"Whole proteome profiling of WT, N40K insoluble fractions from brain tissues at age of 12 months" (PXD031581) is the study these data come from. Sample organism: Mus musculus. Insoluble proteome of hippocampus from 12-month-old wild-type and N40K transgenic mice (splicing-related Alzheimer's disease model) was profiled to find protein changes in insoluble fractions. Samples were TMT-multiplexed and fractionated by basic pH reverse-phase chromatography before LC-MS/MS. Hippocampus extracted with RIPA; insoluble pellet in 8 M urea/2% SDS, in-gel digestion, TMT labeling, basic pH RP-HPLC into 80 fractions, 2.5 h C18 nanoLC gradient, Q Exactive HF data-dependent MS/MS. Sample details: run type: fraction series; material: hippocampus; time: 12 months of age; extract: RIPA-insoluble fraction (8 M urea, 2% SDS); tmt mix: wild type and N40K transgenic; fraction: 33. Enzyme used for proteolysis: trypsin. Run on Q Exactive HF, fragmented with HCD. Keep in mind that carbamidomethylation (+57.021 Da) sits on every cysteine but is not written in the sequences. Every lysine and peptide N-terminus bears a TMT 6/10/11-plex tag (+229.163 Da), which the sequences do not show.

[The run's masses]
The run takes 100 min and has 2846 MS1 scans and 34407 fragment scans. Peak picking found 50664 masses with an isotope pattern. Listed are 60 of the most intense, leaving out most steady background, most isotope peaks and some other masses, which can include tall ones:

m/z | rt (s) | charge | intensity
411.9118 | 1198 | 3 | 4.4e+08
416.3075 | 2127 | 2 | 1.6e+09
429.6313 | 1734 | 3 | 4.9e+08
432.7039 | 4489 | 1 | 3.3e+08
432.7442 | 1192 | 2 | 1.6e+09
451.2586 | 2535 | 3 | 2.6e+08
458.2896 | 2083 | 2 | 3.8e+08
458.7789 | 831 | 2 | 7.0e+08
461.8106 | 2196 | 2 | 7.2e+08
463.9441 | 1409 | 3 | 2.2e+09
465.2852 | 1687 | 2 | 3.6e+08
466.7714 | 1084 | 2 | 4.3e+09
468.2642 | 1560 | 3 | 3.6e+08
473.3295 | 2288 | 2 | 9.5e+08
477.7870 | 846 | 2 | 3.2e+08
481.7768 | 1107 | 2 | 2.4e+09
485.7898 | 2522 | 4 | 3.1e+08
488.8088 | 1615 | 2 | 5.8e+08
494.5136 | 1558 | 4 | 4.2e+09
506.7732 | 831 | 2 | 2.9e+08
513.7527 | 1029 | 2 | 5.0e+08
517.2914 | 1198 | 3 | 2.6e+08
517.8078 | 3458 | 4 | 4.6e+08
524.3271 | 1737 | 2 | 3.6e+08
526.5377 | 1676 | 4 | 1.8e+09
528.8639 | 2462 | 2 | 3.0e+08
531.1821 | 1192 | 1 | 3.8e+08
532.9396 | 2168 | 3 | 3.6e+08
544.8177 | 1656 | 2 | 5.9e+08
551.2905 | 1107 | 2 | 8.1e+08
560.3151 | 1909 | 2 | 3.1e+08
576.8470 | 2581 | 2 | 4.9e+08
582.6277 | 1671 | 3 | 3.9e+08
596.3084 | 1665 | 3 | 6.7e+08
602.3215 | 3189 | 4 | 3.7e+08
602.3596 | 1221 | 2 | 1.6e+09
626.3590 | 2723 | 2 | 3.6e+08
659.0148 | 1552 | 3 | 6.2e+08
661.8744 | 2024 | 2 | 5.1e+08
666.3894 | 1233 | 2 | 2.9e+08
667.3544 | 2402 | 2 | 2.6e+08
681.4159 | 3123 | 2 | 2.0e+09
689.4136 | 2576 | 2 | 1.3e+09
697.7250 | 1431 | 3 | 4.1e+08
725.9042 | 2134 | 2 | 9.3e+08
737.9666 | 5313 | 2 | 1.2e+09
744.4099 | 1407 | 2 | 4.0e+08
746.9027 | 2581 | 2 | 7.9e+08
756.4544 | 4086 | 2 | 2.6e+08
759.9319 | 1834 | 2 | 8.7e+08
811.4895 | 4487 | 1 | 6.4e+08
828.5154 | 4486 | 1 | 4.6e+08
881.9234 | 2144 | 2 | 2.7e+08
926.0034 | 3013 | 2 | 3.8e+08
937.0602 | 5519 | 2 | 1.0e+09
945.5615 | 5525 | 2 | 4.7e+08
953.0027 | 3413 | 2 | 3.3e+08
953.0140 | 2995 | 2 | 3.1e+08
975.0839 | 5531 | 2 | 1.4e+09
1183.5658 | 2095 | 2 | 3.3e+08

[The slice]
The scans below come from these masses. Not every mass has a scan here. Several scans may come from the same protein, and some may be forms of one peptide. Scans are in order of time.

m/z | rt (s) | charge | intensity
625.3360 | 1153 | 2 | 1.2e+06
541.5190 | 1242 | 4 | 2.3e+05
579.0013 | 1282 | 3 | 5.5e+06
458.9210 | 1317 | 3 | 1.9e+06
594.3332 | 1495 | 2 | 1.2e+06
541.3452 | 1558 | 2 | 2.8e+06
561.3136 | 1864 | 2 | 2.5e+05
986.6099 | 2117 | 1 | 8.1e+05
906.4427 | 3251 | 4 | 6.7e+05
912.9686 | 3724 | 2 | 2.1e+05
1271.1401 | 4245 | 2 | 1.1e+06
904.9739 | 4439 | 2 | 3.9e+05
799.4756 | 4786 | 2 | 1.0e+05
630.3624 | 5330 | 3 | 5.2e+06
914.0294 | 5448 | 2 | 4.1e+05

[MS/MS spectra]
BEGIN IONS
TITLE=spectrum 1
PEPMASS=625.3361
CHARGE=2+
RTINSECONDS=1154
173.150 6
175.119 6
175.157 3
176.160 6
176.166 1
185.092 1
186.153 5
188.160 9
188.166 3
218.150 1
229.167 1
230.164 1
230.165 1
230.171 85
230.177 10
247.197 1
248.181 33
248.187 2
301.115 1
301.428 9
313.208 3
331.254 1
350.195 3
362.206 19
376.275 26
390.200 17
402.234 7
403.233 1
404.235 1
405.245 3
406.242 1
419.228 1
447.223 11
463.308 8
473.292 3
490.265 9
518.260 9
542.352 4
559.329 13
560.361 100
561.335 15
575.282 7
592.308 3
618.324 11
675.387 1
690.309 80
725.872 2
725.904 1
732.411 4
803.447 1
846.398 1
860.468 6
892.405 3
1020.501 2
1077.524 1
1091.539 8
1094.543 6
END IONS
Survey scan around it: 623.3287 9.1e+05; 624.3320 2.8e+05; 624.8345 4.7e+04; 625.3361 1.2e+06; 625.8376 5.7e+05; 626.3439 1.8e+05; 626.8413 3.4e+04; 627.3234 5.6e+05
Peaks accounted for: [(376.275, "y1 +K"), (463.308, "y2 +S"), (560.361, "y3 +P"), (675.387, "y4 +D"), (732.411, "y5 +G"), (803.447, "y6 +A"), (860.468, "y7 +G"), (390.200, "b1 +C"), (447.223, "b2 +G"), (518.260, "b3 +A"), (575.282, "b4 +G"), (690.309, "b5 +D"), (542.352, "y3-H2O"), (362.206, "a1"), (419.228, "a2"), (490.265, "a3"), (185.092, "internal PS"), (301.115, "internal GAGD"), (230.171, "tag ion")]
Proposed peptides:
- CGAGDPSK, very high

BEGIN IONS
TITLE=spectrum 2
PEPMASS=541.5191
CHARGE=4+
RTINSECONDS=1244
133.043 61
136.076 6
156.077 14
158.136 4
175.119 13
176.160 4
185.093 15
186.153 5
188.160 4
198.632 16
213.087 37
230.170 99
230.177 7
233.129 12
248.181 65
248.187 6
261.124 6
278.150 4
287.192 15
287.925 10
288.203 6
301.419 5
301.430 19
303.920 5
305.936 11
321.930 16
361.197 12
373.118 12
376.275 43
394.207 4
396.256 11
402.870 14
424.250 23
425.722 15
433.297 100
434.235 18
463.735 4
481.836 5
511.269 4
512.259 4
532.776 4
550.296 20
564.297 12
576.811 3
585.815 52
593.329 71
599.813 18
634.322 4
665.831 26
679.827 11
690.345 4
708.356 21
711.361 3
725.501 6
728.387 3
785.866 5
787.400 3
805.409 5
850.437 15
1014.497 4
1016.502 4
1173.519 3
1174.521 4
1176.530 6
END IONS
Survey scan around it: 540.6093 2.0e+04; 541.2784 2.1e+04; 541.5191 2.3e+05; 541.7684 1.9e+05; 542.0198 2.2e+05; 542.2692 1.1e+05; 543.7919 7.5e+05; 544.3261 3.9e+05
Peaks accounted for: [(376.275, "y1 +K"), (433.297, "y2 +G"), (593.329, "y3 +C"), (708.356, "y4 +D"), (805.409, "y5 +P"), (287.192, "b1 +G"), (424.250, "b2 +H"), (711.361, "b5 +TGE"), (434.235, "b6²⁺ +R"), (564.297, "b8²⁺ +PY"), (599.813, "b9²⁺ +A"), (679.827, "b10²⁺ +C"), (785.866, "b12²⁺ +PD"), (690.345, "y4-H2O"), (787.400, "y5-H2O"), (850.437, "b6-NH3"), (425.722, "b6-NH3²⁺"), (396.256, "a2"), (373.118, "internal CPD"), (133.043, "Imm-C(cam)"), (136.076, "Imm-Y"), (230.170, "tag ion")]
Proposed peptides:
- GHTGERPYACPDCGK, very high

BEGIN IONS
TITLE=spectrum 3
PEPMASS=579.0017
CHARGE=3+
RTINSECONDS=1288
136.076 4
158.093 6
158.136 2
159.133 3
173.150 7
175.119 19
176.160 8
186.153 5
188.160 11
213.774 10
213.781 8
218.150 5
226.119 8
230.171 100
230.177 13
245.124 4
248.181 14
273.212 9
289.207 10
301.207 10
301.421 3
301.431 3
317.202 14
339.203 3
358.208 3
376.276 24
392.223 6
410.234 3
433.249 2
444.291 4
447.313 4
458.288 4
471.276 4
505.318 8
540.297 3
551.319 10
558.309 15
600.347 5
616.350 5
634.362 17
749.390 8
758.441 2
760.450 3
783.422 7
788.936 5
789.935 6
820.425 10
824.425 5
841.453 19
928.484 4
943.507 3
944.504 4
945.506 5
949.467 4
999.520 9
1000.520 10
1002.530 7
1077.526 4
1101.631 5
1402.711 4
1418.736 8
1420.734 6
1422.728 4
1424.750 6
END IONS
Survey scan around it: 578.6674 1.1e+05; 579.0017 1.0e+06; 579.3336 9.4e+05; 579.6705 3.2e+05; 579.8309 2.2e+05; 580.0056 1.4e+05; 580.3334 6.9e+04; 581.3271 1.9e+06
Peaks accounted for: [(376.276, "y1 +K"), (505.318, "y2 +E"), (634.362, "y3 +E"), (749.390, "y4 +D"), (820.425, "y5 +A"), (949.467, "y6 +E"), (1077.526, "y7 +Q"), (301.207, "b1 +A"), (458.288, "b4²⁺ +KQE"), (1101.631, "b6 +AD"), (551.319, "b6²⁺"), (616.350, "y3-H2O"), (273.212, "a1"), (230.171, "tag ion")]
Proposed peptides:
- AKQEADEEK, very high
Probable co-eluting peptide: SPGSPQLSR (2+, m/z 579.33): y1 175.119, b3 471.276, b4 558.309, y5 600.347, b6 783.422, y8 841.453

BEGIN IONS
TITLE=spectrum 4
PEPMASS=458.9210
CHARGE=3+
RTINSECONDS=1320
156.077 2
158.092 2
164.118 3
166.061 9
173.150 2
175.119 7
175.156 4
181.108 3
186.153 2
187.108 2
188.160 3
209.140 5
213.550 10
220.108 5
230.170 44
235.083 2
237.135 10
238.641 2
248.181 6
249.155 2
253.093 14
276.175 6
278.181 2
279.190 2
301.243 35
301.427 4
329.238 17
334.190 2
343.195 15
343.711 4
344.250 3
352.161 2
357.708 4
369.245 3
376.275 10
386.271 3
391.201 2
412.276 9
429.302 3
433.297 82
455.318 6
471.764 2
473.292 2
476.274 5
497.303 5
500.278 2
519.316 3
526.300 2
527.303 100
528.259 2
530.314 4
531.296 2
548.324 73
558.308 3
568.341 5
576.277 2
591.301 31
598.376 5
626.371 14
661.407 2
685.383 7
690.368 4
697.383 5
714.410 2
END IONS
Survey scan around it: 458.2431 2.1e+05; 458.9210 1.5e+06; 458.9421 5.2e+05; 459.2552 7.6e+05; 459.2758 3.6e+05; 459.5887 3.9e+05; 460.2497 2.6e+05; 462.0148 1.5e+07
Peaks accounted for: [(376.275, "y1 +K"), (433.297, "y2 +G"), (548.324, "y3 +D"), (685.383, "y4 +H"), (343.195, "y4²⁺"), (329.238, "b1 +V"), (476.274, "b2 +M[Oxidation]"), (591.301, "b3 +D"), (690.368, "b4 +V"), (530.314, "y3-H2O"), (531.296, "y3-NH3"), (334.190, "y4-H2O²⁺"), (412.276, "b2-CH4SO"), (527.303, "b3-CH4SO"), (626.371, "b4-CH4SO"), (301.243, "a1"), (209.140, "internal VH-CO"), (237.135, "internal VH"), (253.093, "internal HD"), (352.161, "internal DVH"), (230.170, "tag ion")]
Proposed peptides:
- VM[Oxidation]DVHDGK, very high

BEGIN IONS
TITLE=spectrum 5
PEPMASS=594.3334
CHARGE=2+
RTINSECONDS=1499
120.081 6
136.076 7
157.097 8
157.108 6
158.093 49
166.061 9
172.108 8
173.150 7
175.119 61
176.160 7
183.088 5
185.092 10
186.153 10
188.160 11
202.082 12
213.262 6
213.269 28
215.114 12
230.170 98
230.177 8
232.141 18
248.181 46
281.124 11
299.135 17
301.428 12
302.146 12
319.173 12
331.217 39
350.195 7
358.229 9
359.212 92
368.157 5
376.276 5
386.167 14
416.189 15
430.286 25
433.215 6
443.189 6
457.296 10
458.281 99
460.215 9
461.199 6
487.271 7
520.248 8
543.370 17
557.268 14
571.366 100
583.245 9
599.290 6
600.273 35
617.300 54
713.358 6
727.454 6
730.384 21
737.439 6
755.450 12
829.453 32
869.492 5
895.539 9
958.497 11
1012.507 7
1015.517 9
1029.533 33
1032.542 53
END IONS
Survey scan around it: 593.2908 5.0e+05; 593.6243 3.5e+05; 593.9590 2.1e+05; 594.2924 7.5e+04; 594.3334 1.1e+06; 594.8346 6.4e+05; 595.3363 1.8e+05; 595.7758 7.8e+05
Peaks accounted for: [(175.119, "y1 +R"), (232.141, "y2 +G"), (319.173, "y3 +S"), (433.215, "y4 +N"), (520.248, "y5 +S"), (617.300, "y6 +P"), (730.384, "y7 +L"), (829.453, "y8 +V"), (359.212, "b1 +E"), (458.281, "b2 +V"), (571.366, "b3 +L"), (755.450, "b5 +PS"), (869.492, "b6 +N"), (157.108, "y1-H2O"), (158.093, "y1-NH3"), (215.114, "y2-NH3"), (302.146, "y3-NH3"), (416.189, "y4-NH3"), (599.290, "y6-H2O"), (600.273, "y6-NH3"), (713.358, "y7-NH3"), (737.439, "b5-H2O"), (331.217, "a1"), (430.286, "a2"), (543.370, "a3"), (727.454, "a5"), (157.097, "internal PS-CO"), (185.092, "internal PS"), (202.082, "internal SN"), (281.124, "internal PSN-H2O"), (299.135, "internal PSN"), (386.167, "internal PSNS"), (443.189, "internal PSNSG"), (230.170, "tag ion")]
Proposed peptides:
- EVLPSNSGR, very high

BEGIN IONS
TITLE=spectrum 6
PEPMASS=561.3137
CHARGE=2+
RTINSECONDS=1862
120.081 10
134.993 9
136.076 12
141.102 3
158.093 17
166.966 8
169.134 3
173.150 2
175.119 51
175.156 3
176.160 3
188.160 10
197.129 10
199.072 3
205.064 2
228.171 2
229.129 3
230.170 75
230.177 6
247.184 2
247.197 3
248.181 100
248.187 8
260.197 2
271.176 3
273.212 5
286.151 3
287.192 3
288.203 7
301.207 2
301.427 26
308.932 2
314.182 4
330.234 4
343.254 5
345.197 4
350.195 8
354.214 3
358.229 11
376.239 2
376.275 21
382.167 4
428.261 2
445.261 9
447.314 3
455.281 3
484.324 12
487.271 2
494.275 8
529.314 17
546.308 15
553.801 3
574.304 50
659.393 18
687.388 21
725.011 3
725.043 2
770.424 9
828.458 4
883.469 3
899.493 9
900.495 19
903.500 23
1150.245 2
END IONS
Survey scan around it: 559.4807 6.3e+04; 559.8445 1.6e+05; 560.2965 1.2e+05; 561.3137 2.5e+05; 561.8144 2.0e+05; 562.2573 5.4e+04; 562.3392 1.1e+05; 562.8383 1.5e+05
Peaks accounted for: [(175.119, "y1 +R"), (288.203, "y2 +L"), (287.192, "b1 +G"), (358.229, "b2 +A"), (445.261, "b3 +S"), (574.304, "b4 +E"), (687.388, "b5 +I"), (158.093, "y1-NH3"), (271.176, "y2-NH3"), (484.324, "y4-CH4SO"), (770.424, "b6-CH4SO"), (330.234, "a2"), (546.308, "a4"), (659.393, "a5"), (529.314, "prec-CH4SO²⁺"), (230.170, "tag ion")]
Proposed peptides:
- GASEIM[Oxidation]LR, very high

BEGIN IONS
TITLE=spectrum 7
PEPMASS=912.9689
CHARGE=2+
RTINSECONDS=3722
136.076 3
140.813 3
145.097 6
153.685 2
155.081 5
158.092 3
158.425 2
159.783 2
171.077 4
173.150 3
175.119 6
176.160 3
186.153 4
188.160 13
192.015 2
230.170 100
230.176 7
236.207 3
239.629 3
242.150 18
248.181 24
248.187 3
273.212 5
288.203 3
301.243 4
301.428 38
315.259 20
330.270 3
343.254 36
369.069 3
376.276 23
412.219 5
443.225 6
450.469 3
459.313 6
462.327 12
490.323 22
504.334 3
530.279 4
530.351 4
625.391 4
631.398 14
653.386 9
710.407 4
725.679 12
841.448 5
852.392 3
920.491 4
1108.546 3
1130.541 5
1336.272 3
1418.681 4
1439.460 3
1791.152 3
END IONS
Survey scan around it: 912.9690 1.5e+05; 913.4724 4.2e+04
Peaks accounted for: [(376.276, "y1 +K"), (343.254, "b1 +L"), (490.323, "b2 +F"), (653.386, "b3 +Y"), (710.407, "b4 +G"), (841.448, "b5 +M"), (1130.541, "b8 +SSD"), (459.313, "y2-CH4SO"), (530.351, "y3-CH4SO"), (631.398, "y4-CH4SO"), (920.491, "y7-CH4SO"), (1108.546, "y9-CH4SO"), (1418.681, "y11-CH4SO"), (315.259, "a1"), (462.327, "a2"), (625.391, "a3"), (136.076, "Imm-Y"), (230.170, "tag ion")]
Proposed peptides:
- LFYGMSSDTAM[Oxidation]K, very high

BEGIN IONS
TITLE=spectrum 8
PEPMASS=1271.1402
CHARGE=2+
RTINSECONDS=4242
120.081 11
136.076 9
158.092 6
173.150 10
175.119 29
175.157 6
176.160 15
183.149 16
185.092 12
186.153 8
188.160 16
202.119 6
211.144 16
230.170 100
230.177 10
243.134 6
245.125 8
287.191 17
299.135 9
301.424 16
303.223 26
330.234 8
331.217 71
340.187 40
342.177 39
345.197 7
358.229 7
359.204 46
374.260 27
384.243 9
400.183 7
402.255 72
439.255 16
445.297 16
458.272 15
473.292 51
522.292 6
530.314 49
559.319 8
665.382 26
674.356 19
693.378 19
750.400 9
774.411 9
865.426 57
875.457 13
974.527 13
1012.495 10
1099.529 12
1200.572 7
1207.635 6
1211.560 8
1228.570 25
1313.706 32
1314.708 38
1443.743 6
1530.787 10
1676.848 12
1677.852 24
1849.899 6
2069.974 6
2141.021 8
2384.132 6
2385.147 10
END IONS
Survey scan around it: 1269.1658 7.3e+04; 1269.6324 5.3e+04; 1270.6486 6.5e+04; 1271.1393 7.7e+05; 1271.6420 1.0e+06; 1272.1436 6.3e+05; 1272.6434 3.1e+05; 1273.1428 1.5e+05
Peaks accounted for: [(175.119, "y1 +R"), (359.204, "y3 +PS"), (458.272, "y4 +V"), (559.319, "y5 +T"), (774.411, "y7 +TN"), (875.457, "y8 +T"), (974.527, "y9 +V"), (1313.706, "y12 +PLE"), (1676.848, "y15 +FSE"), (331.217, "b1 +T"), (402.255, "b2 +A"), (473.292, "b3 +A"), (530.314, "b4 +G"), (693.378, "b5 +Y"), (750.400, "b6 +G"), (865.426, "b7 +D"), (1012.495, "b8 +F"), (1099.529, "b9 +S"), (1228.570, "b10 +E"), (158.092, "y1-NH3"), (245.125, "y2-NH3"), (342.177, "y3-NH3"), (384.243, "b2-H2O"), (303.223, "a1"), (374.260, "a2"), (445.297, "a3"), (665.382, "a5"), (1200.572, "a10"), (183.149, "internal PL-CO"), (185.092, "internal PS"), (211.144, "internal PL"), (243.134, "internal LE"), (340.187, "internal EPL"), (439.255, "internal PLEV"), (120.081, "Imm-F"), (136.076, "Imm-Y"), (230.170, "tag ion"), (1314.708, "y12 M+1"), (1677.852, "y15 M+1")]
Proposed peptides:
- TAAGYGDFSEPLEVTTNTVPSR, very high

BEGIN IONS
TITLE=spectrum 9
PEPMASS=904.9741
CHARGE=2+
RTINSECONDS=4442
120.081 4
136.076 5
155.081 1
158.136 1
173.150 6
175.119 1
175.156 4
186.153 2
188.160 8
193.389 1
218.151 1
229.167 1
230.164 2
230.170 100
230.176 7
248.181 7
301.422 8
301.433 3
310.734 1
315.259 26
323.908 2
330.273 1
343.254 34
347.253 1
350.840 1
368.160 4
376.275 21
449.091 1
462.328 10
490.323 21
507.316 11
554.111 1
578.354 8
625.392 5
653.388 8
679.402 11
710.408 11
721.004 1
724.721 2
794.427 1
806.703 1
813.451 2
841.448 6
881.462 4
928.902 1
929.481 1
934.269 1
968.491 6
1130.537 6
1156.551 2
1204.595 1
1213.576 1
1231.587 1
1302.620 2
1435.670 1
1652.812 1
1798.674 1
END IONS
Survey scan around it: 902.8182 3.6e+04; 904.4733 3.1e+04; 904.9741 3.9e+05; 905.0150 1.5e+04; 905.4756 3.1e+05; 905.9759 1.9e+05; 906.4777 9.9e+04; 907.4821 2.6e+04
Compared with scan 7, the neutral mass is about 15.99 Da lighter. Shared peaks include that scan's b1, b2, b3, b4, b5, b8 and y1.
Peaks accounted for: [(376.275, "y1 +K"), (507.316, "y2 +M"), (578.354, "y3 +A"), (679.402, "y4 +T"), (794.427, "y5 +D"), (881.462, "y6 +S"), (968.491, "y7 +S"), (1156.551, "y9 +GM"), (343.254, "b1 +L"), (490.323, "b2 +F"), (653.388, "b3 +Y"), (710.408, "b4 +G"), (841.448, "b5 +M"), (1130.537, "b8 +SSD"), (1231.587, "b9 +T"), (1302.620, "b10 +A"), (1213.576, "b9-H2O"), (315.259, "a1"), (462.328, "a2"), (625.392, "a3"), (813.451, "a5"), (368.160, "internal FYG"), (120.081, "Imm-F"), (136.076, "Imm-Y"), (230.170, "tag ion")]
Proposed peptides:
- LFYGMSSDTAMK, very high

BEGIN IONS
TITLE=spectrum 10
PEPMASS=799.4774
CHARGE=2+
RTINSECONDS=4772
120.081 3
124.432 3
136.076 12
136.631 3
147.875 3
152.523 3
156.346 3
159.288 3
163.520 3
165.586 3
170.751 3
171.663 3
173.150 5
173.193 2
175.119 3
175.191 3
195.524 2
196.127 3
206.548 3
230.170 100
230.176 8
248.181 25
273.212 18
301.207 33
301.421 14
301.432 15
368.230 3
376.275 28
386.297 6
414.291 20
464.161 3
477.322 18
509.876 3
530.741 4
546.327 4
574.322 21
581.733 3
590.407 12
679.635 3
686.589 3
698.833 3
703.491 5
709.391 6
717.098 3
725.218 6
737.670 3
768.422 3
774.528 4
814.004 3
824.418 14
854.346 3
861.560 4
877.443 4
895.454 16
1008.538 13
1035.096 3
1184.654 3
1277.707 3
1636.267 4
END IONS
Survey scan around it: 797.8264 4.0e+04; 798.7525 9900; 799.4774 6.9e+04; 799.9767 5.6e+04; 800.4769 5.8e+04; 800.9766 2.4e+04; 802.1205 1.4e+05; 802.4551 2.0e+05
Peaks accounted for: [(376.275, "y1 +K"), (477.322, "y2 +T"), (590.407, "y3 +L"), (703.491, "y4 +L"), (774.528, "y5 +A"), (861.560, "y6 +S"), (1184.654, "y8 +CY"), (301.207, "b1 +A"), (414.291, "b2 +I"), (574.322, "b3 +C"), (824.418, "b5 +YS"), (895.454, "b6 +A"), (1008.538, "b7 +L"), (877.443, "b6-H2O"), (273.212, "a1"), (386.297, "a2"), (546.327, "a3"), (136.076, "Imm-Y"), (230.170, "tag ion")]
Proposed peptides:
- AICYSALLTK, very high

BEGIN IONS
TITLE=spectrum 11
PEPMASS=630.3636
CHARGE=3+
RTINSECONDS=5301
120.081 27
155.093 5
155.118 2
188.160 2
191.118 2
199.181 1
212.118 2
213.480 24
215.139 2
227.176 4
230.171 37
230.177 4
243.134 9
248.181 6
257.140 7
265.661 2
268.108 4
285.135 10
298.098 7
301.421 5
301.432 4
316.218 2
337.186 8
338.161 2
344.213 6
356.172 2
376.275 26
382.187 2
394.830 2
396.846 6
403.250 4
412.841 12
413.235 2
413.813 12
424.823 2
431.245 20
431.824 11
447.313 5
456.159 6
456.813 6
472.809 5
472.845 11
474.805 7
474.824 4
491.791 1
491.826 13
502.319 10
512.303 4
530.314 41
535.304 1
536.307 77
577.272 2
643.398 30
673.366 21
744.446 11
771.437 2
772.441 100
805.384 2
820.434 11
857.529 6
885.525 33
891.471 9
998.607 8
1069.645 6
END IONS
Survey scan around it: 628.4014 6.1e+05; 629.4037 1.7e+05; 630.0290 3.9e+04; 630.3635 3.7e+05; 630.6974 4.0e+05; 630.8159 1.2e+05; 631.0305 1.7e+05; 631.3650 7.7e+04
Peaks accounted for: [(376.275, "y1 +K"), (536.307, "y2 +C"), (673.366, "y3 +H"), (337.186, "y3²⁺"), (820.434, "y4 +F"), (891.471, "y5 +A"), (344.213, "b1 +N"), (431.245, "b2 +S"), (530.314, "b3 +V"), (643.398, "b4 +L"), (772.441, "b5 +E"), (885.525, "b6 +I"), (998.607, "b7 +I"), (1069.645, "b8 +A"), (413.235, "b2-H2O"), (512.303, "b3-H2O"), (316.218, "a1"), (403.250, "a2"), (502.319, "a3"), (744.446, "a5"), (857.529, "a6"), (199.181, "internal II-CO"), (215.139, "internal LE-CO"), (227.176, "internal II"), (243.134, "internal LE"), (257.140, "internal FH-CO"), (285.135, "internal FH"), (298.098, "internal HC"), (356.172, "internal AFH"), (120.081, "Imm-F"), (230.171, "tag ion")]
Proposed peptides:
- NSVLEIIAFHCK, very high

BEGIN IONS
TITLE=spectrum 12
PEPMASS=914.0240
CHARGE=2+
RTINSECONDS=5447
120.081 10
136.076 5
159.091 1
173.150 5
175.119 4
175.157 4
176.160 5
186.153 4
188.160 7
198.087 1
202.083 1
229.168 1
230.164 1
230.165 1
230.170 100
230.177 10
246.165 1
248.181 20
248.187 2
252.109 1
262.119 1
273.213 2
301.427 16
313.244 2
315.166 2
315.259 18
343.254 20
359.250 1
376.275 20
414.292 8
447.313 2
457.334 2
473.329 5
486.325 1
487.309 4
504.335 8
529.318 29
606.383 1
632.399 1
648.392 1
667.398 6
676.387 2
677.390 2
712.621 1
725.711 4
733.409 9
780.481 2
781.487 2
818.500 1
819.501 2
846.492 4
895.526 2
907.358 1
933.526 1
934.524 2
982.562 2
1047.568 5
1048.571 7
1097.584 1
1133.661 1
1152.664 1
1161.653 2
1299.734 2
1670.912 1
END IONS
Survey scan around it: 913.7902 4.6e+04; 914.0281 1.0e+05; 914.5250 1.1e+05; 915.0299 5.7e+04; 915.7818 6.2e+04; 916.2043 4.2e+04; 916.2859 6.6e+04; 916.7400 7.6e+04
Peaks accounted for: [(376.275, "y1 +K"), (504.335, "y2 +Q"), (667.398, "y3 +Y"), (780.481, "y4 +L"), (343.254, "b1 +I"), (414.292, "b2 +A"), (529.318, "b3 +D"), (676.387, "b4 +F"), (733.409, "b5 +G"), (846.492, "b6 +L"), (933.526, "b7 +S"), (1047.568, "b8 +N"), (359.250, "y1-NH3"), (486.325, "y2-H2O"), (487.309, "y2-NH3"), (1133.661, "y8-H2O"), (315.259, "a1"), (648.392, "a4"), (818.500, "a6"), (315.166, "internal LSN"), (120.081, "Imm-F"), (136.076, "Imm-Y"), (230.170, "tag ion"), (934.524, "b7 M+1")]
Proposed peptides:
- IADFGLSNLYQK, very high

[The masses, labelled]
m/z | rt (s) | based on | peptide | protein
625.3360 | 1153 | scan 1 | CGAGDPSK | Epha4
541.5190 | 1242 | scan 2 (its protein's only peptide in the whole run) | GHTGERPYACPDCGK | Znf668 (rests on one peptide)
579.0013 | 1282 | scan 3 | AKQEADEEK | Epha4
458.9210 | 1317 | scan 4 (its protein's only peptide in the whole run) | VM[Oxidation]DVHDGK | KRT14 of Homo sapiens (or a close relative), a contaminant (rests on one peptide)
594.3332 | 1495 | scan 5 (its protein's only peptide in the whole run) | EVLPSNSGR | Efhc2 (rests on one peptide)
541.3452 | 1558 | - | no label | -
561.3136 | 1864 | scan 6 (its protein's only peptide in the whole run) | GASEIM[Oxidation]LR | Atp2b4 (rests on one peptide)
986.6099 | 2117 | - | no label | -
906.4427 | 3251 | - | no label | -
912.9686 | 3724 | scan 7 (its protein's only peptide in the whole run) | LFYGMSSDTAM[Oxidation]K | Gmpr (rests on one peptide)
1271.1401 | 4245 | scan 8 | TAAGYGDFSEPLEVTTNTVPSR | Epha4
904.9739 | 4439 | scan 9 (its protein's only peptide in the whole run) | LFYGMSSDTAMK | Gmpr (rests on one peptide)
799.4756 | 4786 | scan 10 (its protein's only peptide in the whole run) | AICYSALLTK | Grm3 (rests on one peptide)
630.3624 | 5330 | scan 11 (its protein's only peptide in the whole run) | NSVLEIIAFHCK | Trpv2 (rests on one peptide)
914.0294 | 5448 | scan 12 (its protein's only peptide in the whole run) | IADFGLSNLYQK | Nuak1 (rests on one peptide)

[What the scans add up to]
- Scans 1, 3 and 8: 3 peptides of Ephrin type-A receptor 4 (Epha4, Q03137). These scans cover residues 369-376, 517-538 and 579-587 of its 986 residues.